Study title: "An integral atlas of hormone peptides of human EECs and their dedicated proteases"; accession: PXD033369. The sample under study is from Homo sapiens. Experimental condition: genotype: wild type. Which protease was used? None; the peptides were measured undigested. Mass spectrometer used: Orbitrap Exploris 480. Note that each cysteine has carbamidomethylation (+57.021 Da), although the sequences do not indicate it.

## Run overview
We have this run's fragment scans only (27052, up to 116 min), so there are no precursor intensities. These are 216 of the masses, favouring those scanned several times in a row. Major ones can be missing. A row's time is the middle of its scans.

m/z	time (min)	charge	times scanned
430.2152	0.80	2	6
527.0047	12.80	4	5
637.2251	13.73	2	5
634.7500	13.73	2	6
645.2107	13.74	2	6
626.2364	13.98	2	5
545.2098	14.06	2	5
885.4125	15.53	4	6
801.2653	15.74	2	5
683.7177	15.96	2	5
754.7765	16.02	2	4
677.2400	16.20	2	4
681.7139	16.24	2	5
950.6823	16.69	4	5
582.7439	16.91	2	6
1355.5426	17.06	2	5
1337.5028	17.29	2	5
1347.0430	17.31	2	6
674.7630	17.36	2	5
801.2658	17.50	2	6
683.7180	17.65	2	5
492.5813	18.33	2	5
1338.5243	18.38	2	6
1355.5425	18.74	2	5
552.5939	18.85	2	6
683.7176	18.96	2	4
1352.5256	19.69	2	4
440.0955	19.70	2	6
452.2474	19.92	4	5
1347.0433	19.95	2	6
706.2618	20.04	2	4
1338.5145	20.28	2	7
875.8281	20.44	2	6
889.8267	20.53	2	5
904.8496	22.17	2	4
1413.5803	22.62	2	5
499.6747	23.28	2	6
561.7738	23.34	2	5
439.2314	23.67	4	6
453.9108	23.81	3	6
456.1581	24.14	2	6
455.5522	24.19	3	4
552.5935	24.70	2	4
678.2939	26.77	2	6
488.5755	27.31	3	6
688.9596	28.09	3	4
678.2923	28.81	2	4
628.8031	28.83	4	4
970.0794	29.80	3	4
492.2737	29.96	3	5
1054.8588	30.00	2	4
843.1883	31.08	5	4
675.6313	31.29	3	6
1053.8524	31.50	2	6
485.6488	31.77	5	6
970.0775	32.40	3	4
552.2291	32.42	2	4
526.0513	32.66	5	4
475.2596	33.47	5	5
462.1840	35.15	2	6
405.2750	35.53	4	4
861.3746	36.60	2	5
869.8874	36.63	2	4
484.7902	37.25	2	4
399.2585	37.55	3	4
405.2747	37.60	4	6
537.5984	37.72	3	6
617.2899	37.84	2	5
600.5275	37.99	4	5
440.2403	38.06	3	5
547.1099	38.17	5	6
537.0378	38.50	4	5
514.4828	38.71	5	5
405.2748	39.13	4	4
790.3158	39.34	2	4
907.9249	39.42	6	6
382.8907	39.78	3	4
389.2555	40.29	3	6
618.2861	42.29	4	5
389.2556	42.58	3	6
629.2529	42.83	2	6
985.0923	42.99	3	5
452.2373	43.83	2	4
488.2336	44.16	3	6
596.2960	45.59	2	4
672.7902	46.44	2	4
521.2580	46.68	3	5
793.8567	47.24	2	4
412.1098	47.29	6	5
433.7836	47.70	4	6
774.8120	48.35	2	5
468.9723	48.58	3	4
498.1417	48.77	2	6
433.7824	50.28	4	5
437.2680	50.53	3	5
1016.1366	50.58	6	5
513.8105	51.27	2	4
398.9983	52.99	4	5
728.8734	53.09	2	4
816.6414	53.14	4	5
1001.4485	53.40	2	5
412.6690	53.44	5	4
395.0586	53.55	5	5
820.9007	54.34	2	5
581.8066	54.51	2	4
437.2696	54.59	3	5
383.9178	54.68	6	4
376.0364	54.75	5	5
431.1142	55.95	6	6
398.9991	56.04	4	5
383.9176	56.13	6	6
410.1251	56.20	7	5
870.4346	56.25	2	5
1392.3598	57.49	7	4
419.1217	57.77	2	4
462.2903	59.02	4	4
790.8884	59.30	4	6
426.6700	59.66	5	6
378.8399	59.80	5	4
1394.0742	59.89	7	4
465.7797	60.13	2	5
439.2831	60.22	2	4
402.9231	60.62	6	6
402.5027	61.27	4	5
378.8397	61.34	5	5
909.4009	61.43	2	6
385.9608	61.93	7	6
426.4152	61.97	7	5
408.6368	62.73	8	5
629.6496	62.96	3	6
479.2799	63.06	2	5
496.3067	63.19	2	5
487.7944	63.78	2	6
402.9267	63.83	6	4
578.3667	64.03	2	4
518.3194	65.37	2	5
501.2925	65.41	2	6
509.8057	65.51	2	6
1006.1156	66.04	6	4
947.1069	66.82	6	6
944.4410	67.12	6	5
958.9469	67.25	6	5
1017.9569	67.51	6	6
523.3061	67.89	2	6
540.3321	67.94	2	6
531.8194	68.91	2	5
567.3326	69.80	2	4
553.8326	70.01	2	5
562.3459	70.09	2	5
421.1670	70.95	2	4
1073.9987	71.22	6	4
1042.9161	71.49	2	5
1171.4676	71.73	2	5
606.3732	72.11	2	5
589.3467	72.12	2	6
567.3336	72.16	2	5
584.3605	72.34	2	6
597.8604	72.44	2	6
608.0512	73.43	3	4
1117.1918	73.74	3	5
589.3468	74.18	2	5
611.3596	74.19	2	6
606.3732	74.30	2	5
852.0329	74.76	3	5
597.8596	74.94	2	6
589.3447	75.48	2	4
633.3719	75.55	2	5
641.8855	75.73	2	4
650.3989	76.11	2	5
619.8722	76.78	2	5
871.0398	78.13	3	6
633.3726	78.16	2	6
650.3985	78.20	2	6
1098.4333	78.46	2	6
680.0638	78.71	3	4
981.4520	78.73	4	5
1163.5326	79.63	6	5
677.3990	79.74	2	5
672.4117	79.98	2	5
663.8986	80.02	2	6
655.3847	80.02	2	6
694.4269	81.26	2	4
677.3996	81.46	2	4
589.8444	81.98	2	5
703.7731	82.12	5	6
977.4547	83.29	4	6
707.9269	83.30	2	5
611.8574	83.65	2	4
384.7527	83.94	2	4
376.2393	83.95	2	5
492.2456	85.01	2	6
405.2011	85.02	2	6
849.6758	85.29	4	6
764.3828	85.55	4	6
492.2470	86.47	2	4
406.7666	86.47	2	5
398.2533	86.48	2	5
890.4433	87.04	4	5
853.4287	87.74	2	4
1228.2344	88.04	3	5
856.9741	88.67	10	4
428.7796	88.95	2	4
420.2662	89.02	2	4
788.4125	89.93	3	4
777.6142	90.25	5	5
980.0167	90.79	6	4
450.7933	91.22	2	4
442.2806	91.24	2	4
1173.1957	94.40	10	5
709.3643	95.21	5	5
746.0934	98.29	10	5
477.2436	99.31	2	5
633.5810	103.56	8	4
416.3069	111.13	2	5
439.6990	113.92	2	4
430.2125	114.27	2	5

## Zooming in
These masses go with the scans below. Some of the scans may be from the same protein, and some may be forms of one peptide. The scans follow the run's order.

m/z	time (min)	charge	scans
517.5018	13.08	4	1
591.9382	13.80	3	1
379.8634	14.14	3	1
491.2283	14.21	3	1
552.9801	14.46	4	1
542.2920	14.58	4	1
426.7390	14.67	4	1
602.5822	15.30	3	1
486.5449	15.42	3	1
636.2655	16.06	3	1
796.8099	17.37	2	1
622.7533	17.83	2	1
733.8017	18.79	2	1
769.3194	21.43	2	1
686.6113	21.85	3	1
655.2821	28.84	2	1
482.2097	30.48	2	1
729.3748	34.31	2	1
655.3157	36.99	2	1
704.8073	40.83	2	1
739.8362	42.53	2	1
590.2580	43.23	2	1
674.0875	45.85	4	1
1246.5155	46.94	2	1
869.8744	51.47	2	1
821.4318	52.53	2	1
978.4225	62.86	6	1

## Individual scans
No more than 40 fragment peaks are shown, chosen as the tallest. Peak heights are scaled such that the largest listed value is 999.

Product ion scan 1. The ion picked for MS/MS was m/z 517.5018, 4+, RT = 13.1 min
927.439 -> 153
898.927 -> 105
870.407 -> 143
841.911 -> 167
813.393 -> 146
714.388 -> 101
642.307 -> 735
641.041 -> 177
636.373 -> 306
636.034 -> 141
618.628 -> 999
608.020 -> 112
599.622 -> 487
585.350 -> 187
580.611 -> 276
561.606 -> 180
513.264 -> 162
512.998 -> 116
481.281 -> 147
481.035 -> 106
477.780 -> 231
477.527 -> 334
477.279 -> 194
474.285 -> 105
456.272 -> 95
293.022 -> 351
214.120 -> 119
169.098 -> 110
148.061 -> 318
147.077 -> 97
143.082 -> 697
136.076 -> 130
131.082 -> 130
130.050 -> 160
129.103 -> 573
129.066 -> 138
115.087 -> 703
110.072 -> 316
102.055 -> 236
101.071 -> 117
Peptide matches:
1. AAAGGGGGGGRYYGGGSEGGRAPK, good, 90%
Labelled peaks: 101.071 = internal AG-CO, 102.055 = imm. E, 115.087 = a2, 129.066 = internal AG, 129.103 = y1-H2O, 136.076 = imm. Y, 143.082 = b2, 169.098 = internal AP, 214.120 = b3, 512.998 = prec-H2O++++, 561.606 = y18+++, 580.611 = y19+++, 585.350 = y6, 599.622 = y20+++, 618.628 = y21+++, 642.307 = y22+++, 714.388 = y7, 813.393 = y17++, 841.911 = y18++, 898.927 = y20++, 927.439 = y21++

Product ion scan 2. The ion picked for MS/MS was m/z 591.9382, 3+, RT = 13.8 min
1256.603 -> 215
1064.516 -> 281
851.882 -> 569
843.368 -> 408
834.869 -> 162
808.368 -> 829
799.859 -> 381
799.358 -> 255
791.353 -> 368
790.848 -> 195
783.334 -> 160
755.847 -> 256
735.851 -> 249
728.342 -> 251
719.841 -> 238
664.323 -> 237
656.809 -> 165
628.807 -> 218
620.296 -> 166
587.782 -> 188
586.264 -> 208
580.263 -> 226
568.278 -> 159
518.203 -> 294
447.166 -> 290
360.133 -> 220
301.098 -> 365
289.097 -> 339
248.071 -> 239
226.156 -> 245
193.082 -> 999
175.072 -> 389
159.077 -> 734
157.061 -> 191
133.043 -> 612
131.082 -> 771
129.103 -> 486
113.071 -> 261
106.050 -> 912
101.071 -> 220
Peptide matches:
1. ASCQAPKTFKSCSQSS, firm, 99%
Labelled peaks: 101.071 = imm. Q, 106.050 = y1, 131.082 = a2, 133.043 = imm. C(cam), 159.077 = b2, 175.072 = y2-H2O, 193.082 = y2, 226.156 = internal PK, 248.071 = internal SC, 289.097 = internal CQ, 301.098 = b3-H2O, 360.133 = internal CQA, 447.166 = b4, 518.203 = b5, 586.264 = prec-NH3+++, 620.296 = y11-NH3++, 628.807 = y11++, 664.323 = y12++, 719.841 = y13-NH3++, 728.342 = y13++, 783.334 = y7, 791.353 = b14++, 799.358 = y14-H2O++, 799.859 = y14-NH3++, 808.368 = y14++, 834.869 = b15++, 843.368 = y15-NH3++, 851.882 = y15++, 1256.603 = y11

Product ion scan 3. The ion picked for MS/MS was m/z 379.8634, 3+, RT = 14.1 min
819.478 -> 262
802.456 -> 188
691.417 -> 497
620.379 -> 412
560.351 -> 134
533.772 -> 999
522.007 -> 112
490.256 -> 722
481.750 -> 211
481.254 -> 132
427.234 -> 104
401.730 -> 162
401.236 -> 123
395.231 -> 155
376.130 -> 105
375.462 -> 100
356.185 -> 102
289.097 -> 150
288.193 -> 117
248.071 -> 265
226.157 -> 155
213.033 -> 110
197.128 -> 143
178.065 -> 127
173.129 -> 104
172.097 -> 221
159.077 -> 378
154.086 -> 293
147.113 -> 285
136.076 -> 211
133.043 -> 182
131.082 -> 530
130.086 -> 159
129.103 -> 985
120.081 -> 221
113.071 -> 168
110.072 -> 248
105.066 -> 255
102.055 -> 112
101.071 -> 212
Compared with scan 2, this peptide measures about 636.22 Da lighter. Recurring here: scan 2's b2. Shifted by that mass, divided by the ion's charge: that scan's y7 to 147.113 (y1 here), y11 to 620.379 (y5 here), y14++ to 490.256 (y8++ here), y15++ to 533.772 (y9++ here).
Peptide matches:
1. ASCQAPKTFK, firm, 99%
Labelled peaks: 101.071 = imm. Q, 120.081 = imm. F, 129.103 = y1-H2O, 130.086 = y1-NH3, 131.082 = a2, 133.043 = imm. C(cam), 147.113 = y1, 159.077 = b2, 226.157 = internal PK, 248.071 = internal SC, 289.097 = internal CQ, 356.185 = y9+++, 376.130 = internal SCQ, 395.231 = y3, 401.236 = y7-H2O++, 401.730 = y7-NH3++, 481.254 = y8-H2O++, 490.256 = y8++, 533.772 = y9++, 620.379 = y5, 691.417 = y6, 802.456 = y7-NH3, 819.478 = y7

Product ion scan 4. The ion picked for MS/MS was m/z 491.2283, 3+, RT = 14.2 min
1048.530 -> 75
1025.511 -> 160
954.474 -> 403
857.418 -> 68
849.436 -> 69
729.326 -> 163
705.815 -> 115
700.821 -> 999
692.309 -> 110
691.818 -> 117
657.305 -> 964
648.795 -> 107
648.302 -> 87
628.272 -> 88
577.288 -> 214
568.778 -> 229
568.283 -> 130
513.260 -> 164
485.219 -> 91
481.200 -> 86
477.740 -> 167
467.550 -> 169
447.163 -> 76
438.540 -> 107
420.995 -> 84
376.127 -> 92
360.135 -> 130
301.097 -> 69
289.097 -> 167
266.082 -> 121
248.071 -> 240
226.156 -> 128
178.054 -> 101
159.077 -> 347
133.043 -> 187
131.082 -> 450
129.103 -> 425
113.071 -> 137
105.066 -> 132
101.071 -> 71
Relative to scan 2, this peptide measures about 302.13 Da lighter. Recurring here: scan 2's b2 and b4. Moved by the same mass, divided by the ion's charge: that scan's y11 to 954.474 (y8 here), y11++ to 477.740 (y8++ here), y12++ to 513.260 (y9++ here), y13++ to 577.288 (y10++ here), y14++ to 657.305 (y11++ here).
Peptide matches:
1. ASCQAPKTFKSCS, firm, 99%
Labelled peaks: 101.071 = imm. Q, 131.082 = a2, 133.043 = imm. C(cam), 159.077 = b2, 226.156 = internal PK, 248.071 = y2-H2O, 266.082 = y2, 289.097 = internal CQ, 301.097 = b3-H2O, 360.135 = internal CQA, 376.127 = internal SCQ, 438.540 = y11+++, 447.163 = b4, 467.550 = y12+++, 477.740 = y8++, 513.260 = y9++, 568.283 = y10-H2O++, 568.778 = y10-NH3++, 577.288 = y10++, 628.272 = y5, 648.302 = y11-H2O++, 648.795 = y11-NH3++, 657.305 = y11++, 691.818 = y12-H2O++, 692.309 = y12-NH3++, 700.821 = y12++, 729.326 = y6, 857.418 = y7, 954.474 = y8, 1025.511 = y9

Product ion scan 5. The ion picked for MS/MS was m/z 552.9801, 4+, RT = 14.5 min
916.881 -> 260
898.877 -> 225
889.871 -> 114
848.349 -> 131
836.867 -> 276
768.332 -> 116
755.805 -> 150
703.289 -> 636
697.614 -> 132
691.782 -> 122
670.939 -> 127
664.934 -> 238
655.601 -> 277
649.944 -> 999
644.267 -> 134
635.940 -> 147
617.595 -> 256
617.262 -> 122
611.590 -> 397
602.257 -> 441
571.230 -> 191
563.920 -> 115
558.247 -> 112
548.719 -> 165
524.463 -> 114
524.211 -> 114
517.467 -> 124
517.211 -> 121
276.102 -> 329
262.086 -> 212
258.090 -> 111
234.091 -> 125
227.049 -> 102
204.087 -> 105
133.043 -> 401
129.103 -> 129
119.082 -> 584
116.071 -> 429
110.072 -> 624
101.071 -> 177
Peptide matches:
1. TCSCSRGRWACQQGTHCP, firm, 99%
Labelled peaks: 101.071 = imm. Q, 110.072 = imm. H, 116.071 = y1, 133.043 = imm. C(cam), 234.091 = a2, 258.090 = y2-H2O, 262.086 = b2, 276.102 = y2, 548.719 = prec-NH3++++, 571.230 = y5, 649.944 = y16+++, 691.782 = b11++, 703.289 = y17+++, 755.805 = b12++, 848.349 = b14++, 889.871 = b15-H2O++, 898.877 = b15++

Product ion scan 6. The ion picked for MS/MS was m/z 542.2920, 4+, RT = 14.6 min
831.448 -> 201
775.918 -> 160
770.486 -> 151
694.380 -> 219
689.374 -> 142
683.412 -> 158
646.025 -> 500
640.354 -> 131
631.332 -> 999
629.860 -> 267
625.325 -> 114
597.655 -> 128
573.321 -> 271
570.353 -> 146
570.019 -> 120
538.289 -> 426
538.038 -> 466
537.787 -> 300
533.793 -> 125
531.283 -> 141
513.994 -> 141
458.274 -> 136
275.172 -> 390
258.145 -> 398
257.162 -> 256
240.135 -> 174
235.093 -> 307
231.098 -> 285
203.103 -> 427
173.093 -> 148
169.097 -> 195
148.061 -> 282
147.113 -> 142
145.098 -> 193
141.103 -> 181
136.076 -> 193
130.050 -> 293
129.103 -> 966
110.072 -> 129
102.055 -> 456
Peptide matches:
1. TEKEKYEITEQRKIDQK, firm, 99%
Labelled peaks: 102.055 = imm. E, 129.103 = y1-H2O, 136.076 = imm. Y, 147.113 = y1, 203.103 = a2, 231.098 = b2, 257.162 = y2-H2O, 258.145 = y2-NH3, 275.172 = y2, 458.274 = y7++, 537.787 = prec-H2O++++, 538.038 = prec-NH3++++, 538.289 = prec-NH3++++ 13C, 573.321 = y9++, 629.860 = y10++, 631.332 = b15+++, 646.025 = y15+++, 694.380 = y11++, 775.918 = y12++, 831.448 = y13-NH3++

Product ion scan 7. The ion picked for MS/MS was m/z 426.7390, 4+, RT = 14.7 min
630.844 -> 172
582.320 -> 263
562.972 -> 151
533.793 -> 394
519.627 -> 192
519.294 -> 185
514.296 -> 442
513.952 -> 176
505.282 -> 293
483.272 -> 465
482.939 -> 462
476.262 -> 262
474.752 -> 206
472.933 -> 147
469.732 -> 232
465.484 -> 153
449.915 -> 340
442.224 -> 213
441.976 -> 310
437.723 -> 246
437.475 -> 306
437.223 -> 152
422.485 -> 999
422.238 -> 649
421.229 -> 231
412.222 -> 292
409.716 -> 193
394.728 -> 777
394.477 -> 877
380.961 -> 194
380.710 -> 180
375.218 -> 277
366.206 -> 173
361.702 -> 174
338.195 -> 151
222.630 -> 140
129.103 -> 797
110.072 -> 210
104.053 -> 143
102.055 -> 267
Peptide matches:
1. MRRPPGGGRPQPRLE, firm, 99%
Labelled peaks: 102.055 = imm. E, 104.053 = imm. M, 222.630 = b3++, 361.702 = y6-NH3++, 422.238 = prec-H2O++++, 422.485 = prec-NH3++++, 472.933 = y13+++, 474.752 = b9-NH3++, 483.272 = b9++, 505.282 = y9++, 514.296 = y4, 519.627 = b14+++, 533.793 = y10++, 582.320 = y11++, 630.844 = y12++

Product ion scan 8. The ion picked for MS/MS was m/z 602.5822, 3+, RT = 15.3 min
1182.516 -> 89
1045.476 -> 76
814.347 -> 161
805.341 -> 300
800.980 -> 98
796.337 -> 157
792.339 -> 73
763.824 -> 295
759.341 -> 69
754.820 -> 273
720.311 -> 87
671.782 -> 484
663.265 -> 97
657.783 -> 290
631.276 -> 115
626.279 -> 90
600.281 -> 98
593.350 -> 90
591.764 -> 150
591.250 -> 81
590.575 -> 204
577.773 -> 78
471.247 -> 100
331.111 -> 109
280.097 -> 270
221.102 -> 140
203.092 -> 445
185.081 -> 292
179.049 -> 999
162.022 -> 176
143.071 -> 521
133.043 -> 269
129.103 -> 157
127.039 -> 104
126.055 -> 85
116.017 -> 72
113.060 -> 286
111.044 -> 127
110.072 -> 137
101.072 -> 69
Peptide matches:
1. GRWACQQGTHCPSTC, firm, 99%
Labelled peaks: 101.072 = imm. Q, 110.072 = imm. H, 133.043 = imm. C(cam), 179.049 = y1, 280.097 = y2, 471.247 = b4, 591.764 = b10++, 631.276 = b5, 663.265 = b11-NH3++, 671.782 = b11++, 720.311 = b12++, 754.820 = b13-H2O++, 759.341 = b6, 763.824 = b13++, 805.341 = b14-H2O++, 814.347 = b14++, 1045.476 = b9, 1182.516 = b10

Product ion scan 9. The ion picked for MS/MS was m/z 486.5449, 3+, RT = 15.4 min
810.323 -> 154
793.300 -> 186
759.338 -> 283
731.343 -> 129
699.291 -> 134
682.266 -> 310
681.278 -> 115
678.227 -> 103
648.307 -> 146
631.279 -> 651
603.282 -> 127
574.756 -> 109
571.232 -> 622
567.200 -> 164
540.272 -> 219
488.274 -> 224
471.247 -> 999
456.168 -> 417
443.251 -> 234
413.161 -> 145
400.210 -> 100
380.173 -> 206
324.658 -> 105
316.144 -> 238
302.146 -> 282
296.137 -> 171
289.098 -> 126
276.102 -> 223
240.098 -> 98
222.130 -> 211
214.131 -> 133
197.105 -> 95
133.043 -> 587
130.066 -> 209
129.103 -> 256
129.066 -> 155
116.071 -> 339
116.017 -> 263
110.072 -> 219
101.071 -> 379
Compared with scan 8, the neutral mass is about 348.11 Da lighter. The peaks in common include scan 8's b4, b5 and b6.
Peptide matches:
1. GRWACQQGTHCP, firm, 99%
Labelled peaks: 101.071 = imm. Q, 110.072 = imm. H, 116.071 = y1, 133.043 = imm. C(cam), 197.105 = b2-NH3, 214.131 = b2, 276.102 = y2, 289.098 = internal CQ, 296.137 = internal GTH, 316.144 = b5++, 380.173 = b6++, 400.210 = b3, 413.161 = y3, 443.251 = a4, 456.168 = internal GTHC, 471.247 = b4, 571.232 = y5, 603.282 = a5, 631.279 = b5, 681.278 = y6-H2O, 682.266 = y6-NH3, 699.291 = y6, 731.343 = a6, 759.338 = b6, 810.323 = y7-NH3

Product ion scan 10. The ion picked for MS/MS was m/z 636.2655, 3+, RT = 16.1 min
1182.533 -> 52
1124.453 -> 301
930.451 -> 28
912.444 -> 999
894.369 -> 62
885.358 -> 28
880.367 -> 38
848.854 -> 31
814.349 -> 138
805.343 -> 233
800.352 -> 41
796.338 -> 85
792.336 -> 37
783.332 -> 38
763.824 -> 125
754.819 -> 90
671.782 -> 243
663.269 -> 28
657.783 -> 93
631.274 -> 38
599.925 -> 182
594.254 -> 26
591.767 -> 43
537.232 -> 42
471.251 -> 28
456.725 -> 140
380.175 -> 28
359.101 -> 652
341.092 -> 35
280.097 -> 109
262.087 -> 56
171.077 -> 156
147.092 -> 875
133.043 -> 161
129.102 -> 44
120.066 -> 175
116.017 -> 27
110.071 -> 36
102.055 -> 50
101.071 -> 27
Against scan 8, this peptide measures about 101.05 Da heavier. Recurring here: that scan's b4, b5, b10, b10++, b11++, b13++ and b14++. Shifted by that mass: that scan's y1 to 280.097 (y2 here).
Peptide matches:
1. GRWACQQGTHCPSTCT, firm, 99%
Labelled peaks: 101.071 = imm. Q, 102.055 = y1-H2O, 110.071 = imm. H, 120.066 = y1, 133.043 = imm. C(cam), 262.087 = y2-H2O, 280.097 = y2, 380.175 = b6++, 471.251 = b4, 591.767 = b10++, 631.274 = b5, 663.269 = b11-NH3++, 671.782 = b11++, 754.819 = b13-H2O++, 763.824 = b13++, 805.343 = b14-H2O++, 814.349 = b14++, 885.358 = b15-H2O++, 894.369 = b15++, 1182.533 = b10

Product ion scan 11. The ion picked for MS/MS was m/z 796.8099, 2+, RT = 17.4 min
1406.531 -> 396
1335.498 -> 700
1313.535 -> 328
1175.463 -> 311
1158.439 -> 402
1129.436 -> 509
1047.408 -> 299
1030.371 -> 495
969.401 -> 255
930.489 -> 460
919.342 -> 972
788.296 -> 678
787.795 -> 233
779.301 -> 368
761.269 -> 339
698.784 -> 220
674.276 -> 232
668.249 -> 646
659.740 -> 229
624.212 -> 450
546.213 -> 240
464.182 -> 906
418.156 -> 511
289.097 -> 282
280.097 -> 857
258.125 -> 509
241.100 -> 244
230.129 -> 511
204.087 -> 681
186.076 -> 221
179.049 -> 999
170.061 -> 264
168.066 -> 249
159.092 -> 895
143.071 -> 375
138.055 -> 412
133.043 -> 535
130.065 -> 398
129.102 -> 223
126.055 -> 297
Against scan 8, this peptide measures about 213.12 Da lighter. Recurring here: scan 8's y1 and y2. Shifted by that mass: scan 8's b4 to 258.125 (b2 here), b5 to 418.156 (b3 here), b6 to 546.213 (b4 here), b10 to 969.401 (b8 here).
Peptide matches:
1. WACQQGTHCPSTC, firm, 99%
Labelled peaks: 133.043 = imm. C(cam), 159.092 = imm. W, 179.049 = y1, 230.129 = a2, 258.125 = b2, 280.097 = y2, 289.097 = internal CQ, 418.156 = b3, 464.182 = y4, 546.213 = b4, 624.212 = y5, 659.740 = y11-NH3++, 668.249 = y11++, 674.276 = b5, 698.784 = b12-H2O++, 761.269 = y6, 787.795 = prec-H2O++, 788.296 = prec-NH3++, 919.342 = y8, 969.401 = b8, 1030.371 = y9-NH3, 1047.408 = y9, 1129.436 = b9, 1158.439 = y10-NH3, 1175.463 = y10, 1335.498 = y11, 1406.531 = y12

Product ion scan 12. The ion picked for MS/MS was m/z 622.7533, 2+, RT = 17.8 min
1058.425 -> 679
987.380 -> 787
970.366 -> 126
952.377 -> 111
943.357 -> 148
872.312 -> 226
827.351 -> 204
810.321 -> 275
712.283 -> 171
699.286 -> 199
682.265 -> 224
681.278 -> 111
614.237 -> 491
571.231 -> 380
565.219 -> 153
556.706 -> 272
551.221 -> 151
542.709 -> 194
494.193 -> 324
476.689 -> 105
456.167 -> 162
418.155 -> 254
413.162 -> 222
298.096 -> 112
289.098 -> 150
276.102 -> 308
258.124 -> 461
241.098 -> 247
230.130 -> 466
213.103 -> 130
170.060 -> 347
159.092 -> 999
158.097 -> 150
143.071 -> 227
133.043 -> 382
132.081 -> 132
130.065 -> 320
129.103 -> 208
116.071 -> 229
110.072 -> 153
Relative to scan 9, the neutral mass is about 213.12 Da lighter. Recurring here: scan 9's y1, y2, y3, y5 and y6. Moved by the same mass: that scan's b4 to 258.124 (b2 here), b5 to 418.155 (b3 here).
Peptide matches:
1. WACQQGTHCP, firm, 99%
Labelled peaks: 110.072 = imm. H, 116.071 = y1, 133.043 = imm. C(cam), 159.092 = imm. W, 230.130 = a2, 258.124 = b2, 276.102 = y2, 289.098 = internal CQ, 298.096 = internal HC, 413.162 = y3, 418.155 = b3, 456.167 = internal GTHC, 476.689 = b8-NH3++, 494.193 = y8++, 556.706 = b9-NH3++, 565.219 = b9++, 571.231 = y5, 614.237 = prec-NH3++, 681.278 = y6-H2O, 682.265 = y6-NH3, 699.286 = y6, 810.321 = y7-NH3, 827.351 = y7, 952.377 = b8-NH3, 987.380 = y8, 1058.425 = y9

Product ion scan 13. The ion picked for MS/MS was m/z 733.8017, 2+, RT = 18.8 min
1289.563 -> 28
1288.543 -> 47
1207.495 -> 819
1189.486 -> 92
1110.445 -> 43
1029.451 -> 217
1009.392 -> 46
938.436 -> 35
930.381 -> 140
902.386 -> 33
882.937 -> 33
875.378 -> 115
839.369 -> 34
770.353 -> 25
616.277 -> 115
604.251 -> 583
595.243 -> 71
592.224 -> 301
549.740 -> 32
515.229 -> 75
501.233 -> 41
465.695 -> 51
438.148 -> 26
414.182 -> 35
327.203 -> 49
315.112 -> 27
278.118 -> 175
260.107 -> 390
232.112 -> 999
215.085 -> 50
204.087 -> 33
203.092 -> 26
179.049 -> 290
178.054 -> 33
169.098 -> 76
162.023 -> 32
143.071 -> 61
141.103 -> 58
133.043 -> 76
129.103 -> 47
Peptide matches:
1. CVPTKCEPGCVC, firm, 99%
Labelled peaks: 133.043 = a1, 179.049 = y1, 232.112 = a2, 260.107 = b2, 278.118 = y2, 315.112 = internal PGC, 327.203 = internal PTK, 414.182 = internal PGCV, 438.148 = y3, 515.229 = b9++, 592.224 = y5, 595.243 = b10++, 604.251 = y10++, 616.277 = internal PTKCE, 875.378 = b7, 1009.392 = y8, 1029.451 = b9, 1110.445 = y9, 1189.486 = b10, 1207.495 = y10, 1288.543 = b11

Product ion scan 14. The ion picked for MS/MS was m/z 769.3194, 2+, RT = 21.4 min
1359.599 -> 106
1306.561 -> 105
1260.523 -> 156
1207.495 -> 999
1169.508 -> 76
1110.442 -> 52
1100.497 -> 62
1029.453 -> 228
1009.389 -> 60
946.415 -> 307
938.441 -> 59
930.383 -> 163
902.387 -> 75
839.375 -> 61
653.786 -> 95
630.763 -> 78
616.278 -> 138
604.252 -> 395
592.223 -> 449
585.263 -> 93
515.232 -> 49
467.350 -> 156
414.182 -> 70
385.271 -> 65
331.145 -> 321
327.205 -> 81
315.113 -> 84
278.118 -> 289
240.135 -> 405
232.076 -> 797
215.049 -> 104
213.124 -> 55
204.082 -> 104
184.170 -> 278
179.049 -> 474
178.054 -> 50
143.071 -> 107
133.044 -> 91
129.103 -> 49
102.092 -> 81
Against scan 13, the neutral mass is about 71.04 Da heavier. The peaks in common include scan 13's y1, y2, y5, y8, y9, y10 and y10++. Shifted by that mass, divided by the ion's charge: that scan's b2 to 331.145 (b3 here), b7 to 946.415 (b8 here), b9 to 1100.497 (b10 here), b10 to 1260.523 (b11 here), b10++ to 630.763 (b11++ here).
Peptide matches:
1. ACVPTKCEPGCVC, firm, 99%
Labelled peaks: 133.044 = imm. C(cam), 179.049 = y1, 204.082 = a2, 232.076 = b2, 278.118 = y2, 315.113 = internal PGC, 327.205 = internal PTK, 331.145 = b3, 414.182 = internal PGCV, 515.232 = internal KCEP, 592.223 = y5, 604.252 = y10++, 616.278 = internal PTKCE, 630.763 = b11++, 653.786 = y11++, 946.415 = b8, 1009.389 = y8, 1100.497 = b10, 1110.442 = y9, 1207.495 = y10, 1260.523 = b11, 1306.561 = y11, 1359.599 = b12

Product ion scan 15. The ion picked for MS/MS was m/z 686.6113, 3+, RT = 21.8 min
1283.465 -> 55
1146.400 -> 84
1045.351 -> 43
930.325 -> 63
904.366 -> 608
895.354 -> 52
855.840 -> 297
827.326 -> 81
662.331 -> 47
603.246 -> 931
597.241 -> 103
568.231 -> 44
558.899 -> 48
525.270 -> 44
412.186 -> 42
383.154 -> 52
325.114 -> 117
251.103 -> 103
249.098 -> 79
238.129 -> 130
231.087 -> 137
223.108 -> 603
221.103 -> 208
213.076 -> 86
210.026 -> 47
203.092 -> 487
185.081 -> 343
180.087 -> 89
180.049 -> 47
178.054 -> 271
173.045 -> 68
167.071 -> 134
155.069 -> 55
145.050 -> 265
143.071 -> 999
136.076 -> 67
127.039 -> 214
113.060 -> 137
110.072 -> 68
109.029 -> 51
Peptide matches:
1. SYPGGAELHTDCRTCSCS, good, 90%
Labelled peaks: 110.072 = imm. H, 136.076 = imm. Y, 223.108 = a2, 251.103 = b2, 412.186 = internal PGGAE, 525.270 = internal PGGAEL, 603.246 = y16+++, 827.326 = y14++, 855.840 = y15++, 895.354 = y16-H2O++, 904.366 = y16++, 930.325 = y7, 1045.351 = y8, 1146.400 = y9, 1283.465 = y10

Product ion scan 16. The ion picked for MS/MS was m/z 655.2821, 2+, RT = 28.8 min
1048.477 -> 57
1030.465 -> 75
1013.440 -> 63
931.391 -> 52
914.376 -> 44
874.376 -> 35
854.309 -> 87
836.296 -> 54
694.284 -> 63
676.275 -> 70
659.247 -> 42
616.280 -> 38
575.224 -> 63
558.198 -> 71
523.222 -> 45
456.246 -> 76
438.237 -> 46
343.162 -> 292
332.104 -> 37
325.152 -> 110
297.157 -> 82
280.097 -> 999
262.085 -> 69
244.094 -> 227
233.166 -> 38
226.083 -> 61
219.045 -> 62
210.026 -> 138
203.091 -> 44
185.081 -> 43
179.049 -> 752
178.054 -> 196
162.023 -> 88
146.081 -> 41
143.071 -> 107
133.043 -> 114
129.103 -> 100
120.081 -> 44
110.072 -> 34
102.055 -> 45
Peptide matches:
1. ENVICGNSGVTC, firm, 99%
Labelled peaks: 102.055 = a1, 133.043 = imm. C(cam), 179.049 = y1, 226.083 = b2-H2O, 244.094 = b2, 262.085 = y2-H2O, 280.097 = y2, 325.152 = b3-H2O, 332.104 = internal CGN, 343.162 = b3, 438.237 = b4-H2O, 456.246 = b4, 523.222 = y5, 616.280 = b5, 676.275 = y7-H2O, 694.284 = y7, 854.309 = y8, 874.376 = b8, 914.376 = b9-NH3, 931.391 = b9, 1013.440 = b10-NH3, 1030.465 = b10

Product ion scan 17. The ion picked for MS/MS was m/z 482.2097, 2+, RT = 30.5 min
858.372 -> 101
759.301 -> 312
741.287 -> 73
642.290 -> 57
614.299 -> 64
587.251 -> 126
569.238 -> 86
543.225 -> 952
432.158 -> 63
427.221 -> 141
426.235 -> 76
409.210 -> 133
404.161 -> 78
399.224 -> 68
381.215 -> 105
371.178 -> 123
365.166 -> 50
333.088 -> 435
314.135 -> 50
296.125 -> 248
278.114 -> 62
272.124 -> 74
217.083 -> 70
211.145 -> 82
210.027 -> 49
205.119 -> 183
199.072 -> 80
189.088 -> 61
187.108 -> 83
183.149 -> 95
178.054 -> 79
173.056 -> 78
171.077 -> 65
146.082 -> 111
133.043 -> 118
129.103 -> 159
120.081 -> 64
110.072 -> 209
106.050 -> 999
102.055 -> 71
Peptide matches:
1. ESPLCGDVS, firm, 99%
Labelled peaks: 102.055 = a1, 106.050 = y1, 133.043 = imm. C(cam), 173.056 = internal GD, 183.149 = internal PL-CO, 187.108 = y2-H2O, 189.088 = a2, 199.072 = b2-H2O, 205.119 = y2, 211.145 = internal PL, 217.083 = b2, 272.124 = internal GDV, 296.125 = b3-H2O, 314.135 = b3, 333.088 = internal CGD, 371.178 = internal PLC, 399.224 = a4, 409.210 = b4-H2O, 427.221 = b4, 432.158 = internal CGDV, 543.225 = internal PLCGD, 569.238 = b5-H2O, 587.251 = b5, 642.290 = internal PLCGDV, 741.287 = b7-H2O, 759.301 = b7, 858.372 = b8

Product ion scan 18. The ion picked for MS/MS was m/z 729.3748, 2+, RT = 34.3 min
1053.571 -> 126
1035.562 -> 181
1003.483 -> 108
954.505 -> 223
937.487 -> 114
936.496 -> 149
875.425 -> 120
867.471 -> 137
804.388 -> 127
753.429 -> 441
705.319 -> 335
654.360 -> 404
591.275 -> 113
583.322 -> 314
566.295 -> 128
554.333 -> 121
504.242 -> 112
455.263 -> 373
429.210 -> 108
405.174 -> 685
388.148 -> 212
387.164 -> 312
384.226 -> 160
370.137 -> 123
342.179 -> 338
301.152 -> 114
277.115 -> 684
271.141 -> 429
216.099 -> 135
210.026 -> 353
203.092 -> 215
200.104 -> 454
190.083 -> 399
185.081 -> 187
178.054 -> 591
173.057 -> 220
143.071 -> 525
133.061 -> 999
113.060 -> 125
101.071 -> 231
Peptide matches:
1. AQAALQAVNSVQSGN, firm, 99%
Labelled peaks: 101.071 = imm. Q, 133.061 = y1, 173.057 = y2-NH3, 190.083 = y2, 200.104 = b2, 216.099 = internal QS, 271.141 = b3, 277.115 = y3, 301.152 = internal VNS, 342.179 = b4, 384.226 = internal QAAL, 387.164 = y4-H2O, 388.148 = y4-NH3, 405.174 = y4, 429.210 = internal NSVQ, 455.263 = b5, 504.242 = y5, 566.295 = b6-NH3, 583.322 = b6, 591.275 = y6, 654.360 = b7, 705.319 = y7, 753.429 = b8, 804.388 = y8, 867.471 = b9, 875.425 = y9, 936.496 = b10-H2O, 954.505 = b10, 1003.483 = y10, 1035.562 = b11-H2O, 1053.571 = b11

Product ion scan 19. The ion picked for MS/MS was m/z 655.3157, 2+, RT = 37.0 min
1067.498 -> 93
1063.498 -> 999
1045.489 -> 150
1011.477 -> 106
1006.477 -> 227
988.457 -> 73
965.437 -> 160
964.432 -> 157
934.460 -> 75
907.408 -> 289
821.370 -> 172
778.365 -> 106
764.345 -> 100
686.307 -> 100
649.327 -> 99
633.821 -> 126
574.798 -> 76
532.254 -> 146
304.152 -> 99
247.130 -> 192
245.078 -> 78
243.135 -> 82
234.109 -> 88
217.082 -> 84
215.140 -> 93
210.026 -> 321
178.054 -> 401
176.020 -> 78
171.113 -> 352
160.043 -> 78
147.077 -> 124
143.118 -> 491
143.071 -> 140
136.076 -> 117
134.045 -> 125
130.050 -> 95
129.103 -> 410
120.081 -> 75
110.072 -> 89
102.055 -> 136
Peptide matches:
1. LEKDYEEVGID, firm, 99%
Labelled peaks: 102.055 = imm. E, 134.045 = y1, 136.076 = imm. Y, 143.118 = internal GI-CO, 171.113 = internal GI, 215.140 = a2, 243.135 = b2, 247.130 = y2, 304.152 = y3, 649.327 = b5, 778.365 = b6, 907.408 = b7, 988.457 = b8-H2O, 1006.477 = b8, 1045.489 = b9-H2O, 1063.498 = b9, 1067.498 = y9

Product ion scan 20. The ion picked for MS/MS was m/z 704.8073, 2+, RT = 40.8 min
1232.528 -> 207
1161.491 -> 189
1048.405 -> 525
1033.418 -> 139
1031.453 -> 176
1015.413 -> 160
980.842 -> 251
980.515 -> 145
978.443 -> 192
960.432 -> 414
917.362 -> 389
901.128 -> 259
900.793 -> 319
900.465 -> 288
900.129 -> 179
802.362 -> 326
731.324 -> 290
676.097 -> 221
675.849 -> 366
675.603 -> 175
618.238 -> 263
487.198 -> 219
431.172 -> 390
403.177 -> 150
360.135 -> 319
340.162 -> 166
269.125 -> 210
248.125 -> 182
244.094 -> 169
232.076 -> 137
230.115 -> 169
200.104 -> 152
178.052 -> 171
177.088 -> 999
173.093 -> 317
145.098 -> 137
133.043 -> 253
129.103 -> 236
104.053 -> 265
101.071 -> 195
Peptide matches:
1. GAACAPTCQMLATG, firm, 99%
Labelled peaks: 101.071 = a2, 104.053 = imm. M, 133.043 = imm. C(cam), 145.098 = internal AT-CO, 173.093 = internal AT, 177.088 = y2, 200.104 = b3, 230.115 = y3-H2O, 232.076 = internal AC, 248.125 = y3, 360.135 = b4, 403.177 = a5, 431.172 = b5, 487.198 = internal PTCQ, 618.238 = internal PTCQM, 731.324 = internal PTCQML, 917.362 = b9, 960.432 = y9-H2O, 978.443 = y9, 1048.405 = b10, 1161.491 = b11, 1232.528 = b12

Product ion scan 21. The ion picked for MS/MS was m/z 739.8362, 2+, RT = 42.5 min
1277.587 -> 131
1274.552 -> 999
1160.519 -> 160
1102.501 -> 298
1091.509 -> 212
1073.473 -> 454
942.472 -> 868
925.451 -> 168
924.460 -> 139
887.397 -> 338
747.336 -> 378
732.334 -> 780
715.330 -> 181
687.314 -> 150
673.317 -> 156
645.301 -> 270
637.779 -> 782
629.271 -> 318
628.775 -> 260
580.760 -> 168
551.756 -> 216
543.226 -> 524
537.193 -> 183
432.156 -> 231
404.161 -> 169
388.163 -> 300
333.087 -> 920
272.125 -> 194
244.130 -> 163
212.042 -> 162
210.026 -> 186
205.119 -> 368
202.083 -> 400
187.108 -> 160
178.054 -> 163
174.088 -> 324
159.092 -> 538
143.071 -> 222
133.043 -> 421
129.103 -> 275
Against scan 17, the neutral mass is about 515.25 Da heavier. Shared peaks include that scan's y2. Moved by the same mass: scan 17's b2 to 732.334 (b6 here), b4 to 942.472 (b8 here), b5 to 1102.501 (b9 here), b7 to 1274.552 (b11 here).
Peptide matches:
1. NSWKESPLCGDVS, firm, 99%
Labelled peaks: 133.043 = imm. C(cam), 159.092 = imm. W, 174.088 = a2, 187.108 = y2-H2O, 202.083 = b2, 205.119 = y2, 272.125 = internal GDV, 333.087 = internal CGD, 388.163 = b3, 432.156 = internal CGDV, 537.193 = y5, 543.226 = internal PLCGD, 551.756 = b9++, 628.775 = b11-H2O++, 629.271 = b11-NH3++, 637.779 = b11++, 645.301 = b5, 687.314 = b12++, 732.334 = b6, 747.336 = y7, 924.460 = b8-H2O, 925.451 = b8-NH3, 942.472 = b8, 1091.509 = y10, 1102.501 = b9, 1274.552 = b11, 1277.587 = y11

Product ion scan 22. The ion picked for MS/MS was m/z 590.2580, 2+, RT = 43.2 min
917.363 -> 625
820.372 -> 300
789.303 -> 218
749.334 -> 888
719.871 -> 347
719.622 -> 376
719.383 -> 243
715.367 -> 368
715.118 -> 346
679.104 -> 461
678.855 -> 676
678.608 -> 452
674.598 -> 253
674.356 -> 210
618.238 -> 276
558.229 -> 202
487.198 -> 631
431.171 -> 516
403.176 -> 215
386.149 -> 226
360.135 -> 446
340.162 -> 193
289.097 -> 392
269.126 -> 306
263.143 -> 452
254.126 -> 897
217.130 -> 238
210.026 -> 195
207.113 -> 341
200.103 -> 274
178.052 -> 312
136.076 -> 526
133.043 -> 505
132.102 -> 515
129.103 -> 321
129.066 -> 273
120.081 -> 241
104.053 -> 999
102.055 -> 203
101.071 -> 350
Relative to scan 20, this peptide measures about 229.10 Da lighter. Recurring here: scan 20's b3, b4, b5 and b9. Moved by the same mass: scan 20's y9 to 749.334 (y6 here).
Peptide matches:
1. GAACAPTCQML, good, 90%
Labelled peaks: 101.071 = a2, 104.053 = imm. M, 129.066 = b2, 132.102 = y1, 133.043 = imm. C(cam), 200.103 = b3, 263.143 = y2, 360.135 = b4, 403.176 = a5, 431.171 = b5, 487.198 = internal PTCQ, 618.238 = internal PTCQM, 749.334 = y6, 789.303 = b8, 820.372 = y7, 917.363 = b9

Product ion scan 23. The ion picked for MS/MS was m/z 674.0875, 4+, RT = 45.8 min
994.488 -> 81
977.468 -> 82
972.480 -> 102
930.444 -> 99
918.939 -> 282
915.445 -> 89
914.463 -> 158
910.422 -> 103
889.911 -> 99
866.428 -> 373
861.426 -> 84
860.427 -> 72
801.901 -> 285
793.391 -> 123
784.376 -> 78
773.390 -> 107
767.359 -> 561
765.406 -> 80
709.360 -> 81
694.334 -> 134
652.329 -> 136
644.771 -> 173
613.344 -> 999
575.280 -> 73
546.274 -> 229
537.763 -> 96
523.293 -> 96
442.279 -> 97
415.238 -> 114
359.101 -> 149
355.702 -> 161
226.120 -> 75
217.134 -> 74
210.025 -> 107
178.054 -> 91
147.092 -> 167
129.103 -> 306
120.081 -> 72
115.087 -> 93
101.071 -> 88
Peptide matches:
1. SRVVGNPFDSKTEQGPQVDETQFK, firm, 99%
Labelled peaks: 101.071 = imm. Q, 120.081 = imm. F, 129.103 = y1-H2O, 226.120 = internal PQ, 355.702 = b7++, 442.279 = b4, 523.293 = y4, 537.763 = y9-NH3++, 546.274 = y9++, 575.280 = internal PFDSK, 613.344 = b6, 652.329 = y5, 694.334 = y18+++, 709.360 = b13++, 767.359 = y6, 773.390 = b14++, 784.376 = y21+++, 793.391 = b15-NH3++, 801.901 = b15++, 861.426 = y15++, 866.428 = y7, 910.422 = y16-NH3++, 914.463 = b17++, 918.939 = y16++, 977.468 = y8-NH3, 994.488 = y8

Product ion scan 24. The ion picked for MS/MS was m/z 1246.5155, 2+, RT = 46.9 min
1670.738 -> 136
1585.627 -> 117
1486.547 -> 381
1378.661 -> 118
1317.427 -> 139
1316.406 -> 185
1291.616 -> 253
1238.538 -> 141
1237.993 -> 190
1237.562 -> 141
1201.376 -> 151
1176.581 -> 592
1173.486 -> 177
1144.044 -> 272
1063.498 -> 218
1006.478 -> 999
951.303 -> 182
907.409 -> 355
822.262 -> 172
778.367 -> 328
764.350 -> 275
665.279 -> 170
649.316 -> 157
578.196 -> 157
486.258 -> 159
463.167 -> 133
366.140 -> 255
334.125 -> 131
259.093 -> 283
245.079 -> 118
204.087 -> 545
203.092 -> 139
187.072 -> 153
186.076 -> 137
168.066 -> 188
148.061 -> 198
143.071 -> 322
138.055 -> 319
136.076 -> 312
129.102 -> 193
Relative to scan 19, this peptide measures about 1182.40 Da heavier. The peaks in common include scan 19's b5, b6, b7, b8 and b9. Moved by the same mass: scan 19's y3 to 1486.547 (y13 here).
Peptide matches:
1. LEKDYEEVGIDSYEDEDEGEE, good, 90%
Labelled peaks: 136.076 = imm. Y, 148.061 = y1, 187.072 = internal EG, 245.079 = internal ED, 259.093 = y2-H2O, 334.125 = y3, 463.167 = y4, 486.258 = b4, 578.196 = y5, 649.316 = b5, 778.367 = b6, 822.262 = y7, 907.409 = b7, 951.303 = y8, 1006.478 = b8, 1063.498 = b9, 1176.581 = b10, 1237.993 = prec-NH3++, 1291.616 = b11, 1316.406 = y11, 1378.661 = b12, 1486.547 = y13, 1585.627 = y14, 1670.738 = b14

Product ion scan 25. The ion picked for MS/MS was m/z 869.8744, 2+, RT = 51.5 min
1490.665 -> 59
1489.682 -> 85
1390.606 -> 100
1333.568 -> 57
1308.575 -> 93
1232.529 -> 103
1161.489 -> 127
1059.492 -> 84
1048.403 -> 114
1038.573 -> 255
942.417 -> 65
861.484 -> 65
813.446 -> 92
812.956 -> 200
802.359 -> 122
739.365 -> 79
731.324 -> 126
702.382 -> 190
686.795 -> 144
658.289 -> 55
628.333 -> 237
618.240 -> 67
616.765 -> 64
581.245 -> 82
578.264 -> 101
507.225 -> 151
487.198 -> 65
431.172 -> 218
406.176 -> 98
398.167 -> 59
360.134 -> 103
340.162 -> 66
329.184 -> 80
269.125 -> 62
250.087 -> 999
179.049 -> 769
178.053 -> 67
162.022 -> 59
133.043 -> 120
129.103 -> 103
Compared with scan 20, the neutral mass is about 330.13 Da heavier. Shared peaks include scan 20's b4, b5, b10, b11 and b12. Moved by the same mass: that scan's y2 to 507.225 (y5 here), y3 to 578.264 (y6 here), y9 to 1308.575 (y12 here).
Peptide matches:
1. GAACAPTCQMLATGVAC, firm, 99%
Labelled peaks: 133.043 = imm. C(cam), 179.049 = y1, 250.087 = y2, 329.184 = internal ATGV, 360.134 = b4, 406.176 = y4, 431.172 = b5, 487.198 = internal PTCQ, 507.225 = y5, 578.264 = y6, 618.240 = internal PTCQM, 731.324 = internal PTCQML, 1048.403 = b10, 1161.489 = b11, 1232.529 = b12, 1308.575 = y12, 1333.568 = b13, 1390.606 = b14, 1489.682 = b15

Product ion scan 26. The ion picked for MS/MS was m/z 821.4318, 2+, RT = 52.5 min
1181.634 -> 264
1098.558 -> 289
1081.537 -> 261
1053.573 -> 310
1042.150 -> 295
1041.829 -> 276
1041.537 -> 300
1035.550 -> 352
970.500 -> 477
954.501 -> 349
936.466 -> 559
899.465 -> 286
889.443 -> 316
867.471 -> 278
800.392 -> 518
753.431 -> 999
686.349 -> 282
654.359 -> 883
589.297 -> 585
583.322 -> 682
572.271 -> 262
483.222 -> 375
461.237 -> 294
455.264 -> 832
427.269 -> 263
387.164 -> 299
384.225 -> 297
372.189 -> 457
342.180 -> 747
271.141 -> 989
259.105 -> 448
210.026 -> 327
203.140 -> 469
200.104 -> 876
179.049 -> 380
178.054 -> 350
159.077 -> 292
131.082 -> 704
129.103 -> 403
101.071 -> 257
Relative to scan 18, the neutral mass is about 184.11 Da heavier. Shared peaks include scan 18's b4, b5, b6, b7, b8, b9, b10 and b11. Moved by the same mass: that scan's y3 to 461.237 (y5 here), y4 to 589.297 (y6 here), y7 to 889.443 (y9 here).
Peptide matches:
1. AQAALQAVNSVQSGNLA, firm, 99%
Labelled peaks: 101.071 = imm. Q, 200.104 = b2, 203.140 = y2, 259.105 = internal SGN, 271.141 = b3, 342.180 = b4, 372.189 = internal AVNS, 384.225 = internal QAAL, 387.164 = internal QSGN, 427.269 = a5, 455.264 = b5, 461.237 = y5, 572.271 = y6-NH3, 583.322 = b6, 589.297 = y6, 654.359 = b7, 753.431 = b8, 867.471 = b9, 889.443 = y9, 954.501 = b10, 970.500 = y10-H2O, 1041.537 = y11-H2O, 1053.573 = b11, 1181.634 = b12

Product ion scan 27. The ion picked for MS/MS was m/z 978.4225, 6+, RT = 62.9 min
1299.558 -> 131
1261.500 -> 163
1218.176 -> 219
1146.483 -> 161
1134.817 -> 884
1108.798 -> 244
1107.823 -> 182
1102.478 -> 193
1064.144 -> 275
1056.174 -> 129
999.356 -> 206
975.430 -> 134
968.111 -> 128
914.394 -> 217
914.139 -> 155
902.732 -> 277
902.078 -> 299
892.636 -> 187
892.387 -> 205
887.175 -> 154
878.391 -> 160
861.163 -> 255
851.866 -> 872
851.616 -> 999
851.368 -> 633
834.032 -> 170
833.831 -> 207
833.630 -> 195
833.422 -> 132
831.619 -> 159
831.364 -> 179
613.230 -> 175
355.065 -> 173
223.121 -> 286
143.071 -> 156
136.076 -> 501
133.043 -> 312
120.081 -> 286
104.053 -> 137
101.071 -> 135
Peptide matches: not identified

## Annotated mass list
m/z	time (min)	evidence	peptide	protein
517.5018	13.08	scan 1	AAAGGGGGGGRYYGGGSEGGRAPK	HNRNPL
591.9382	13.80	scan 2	ASCQAPKTFKSCSQSS	MUC6
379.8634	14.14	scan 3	ASCQAPKTFK	MUC6
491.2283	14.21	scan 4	ASCQAPKTFKSCS	MUC6
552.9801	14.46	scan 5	TCSCSRGRWACQQGTHCP	MUC6
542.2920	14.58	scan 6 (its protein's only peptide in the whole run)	TEKEKYEITEQRKIDQK	RPL6 (rests on one peptide)
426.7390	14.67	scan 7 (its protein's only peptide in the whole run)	MRRPPGGGRPQPRLE	NPDC1 (rests on one peptide)
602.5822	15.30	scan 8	GRWACQQGTHCPSTC	MUC6
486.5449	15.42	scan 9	GRWACQQGTHCP	MUC6
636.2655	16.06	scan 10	GRWACQQGTHCPSTCT	MUC6
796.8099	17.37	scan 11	WACQQGTHCPSTC	MUC6
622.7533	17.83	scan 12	WACQQGTHCP	MUC6
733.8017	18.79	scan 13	CVPTKCEPGCVC	MUC6
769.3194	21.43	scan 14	ACVPTKCEPGCVC	MUC6
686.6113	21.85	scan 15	SYPGGAELHTDCRTCSCS	MUC6
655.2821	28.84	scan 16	ENVICGNSGVTC	MUC6
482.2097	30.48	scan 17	ESPLCGDVS	MUC6
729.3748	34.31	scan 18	AQAALQAVNSVQSGN	PTBP1
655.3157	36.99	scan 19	LEKDYEEVGID	TUBA4A
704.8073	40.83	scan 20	GAACAPTCQMLATG	MUC6
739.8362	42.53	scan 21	NSWKESPLCGDVS	MUC6
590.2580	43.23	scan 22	GAACAPTCQML	MUC6
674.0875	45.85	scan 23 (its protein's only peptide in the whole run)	SRVVGNPFDSKTEQGPQVDETQFK	ALDH2 (rests on one peptide)
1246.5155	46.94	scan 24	LEKDYEEVGIDSYEDEDEGEE	TUBA4A
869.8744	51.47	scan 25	GAACAPTCQMLATGVAC	MUC6
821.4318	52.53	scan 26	AQAALQAVNSVQSGNLA	PTBP1
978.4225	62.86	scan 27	unknown	-

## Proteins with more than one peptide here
- Scans 2, 3, 4, 5, 8, 9, 10, 11, 12, 13, 14, 15, 16, 17, 20, 21, 22 and 25: 18 peptides of Mucin-6 (MUC6, Q6W4X9). These scans cover residues 762-777, 782-809, 835-869, 913-924 and 1029-1041 of its 2439 residues.
- Scans 18 and 26: 2 peptides of Polypyrimidine tract-binding protein 1 (PTBP1, P26599). These scans cover residues 147-163 of its 557 residues.
- Scans 19 and 24: 2 peptides of Tubulin alpha-4A chain (TUBA4A, P68366). These scans cover residues 428-448 of its 448 residues.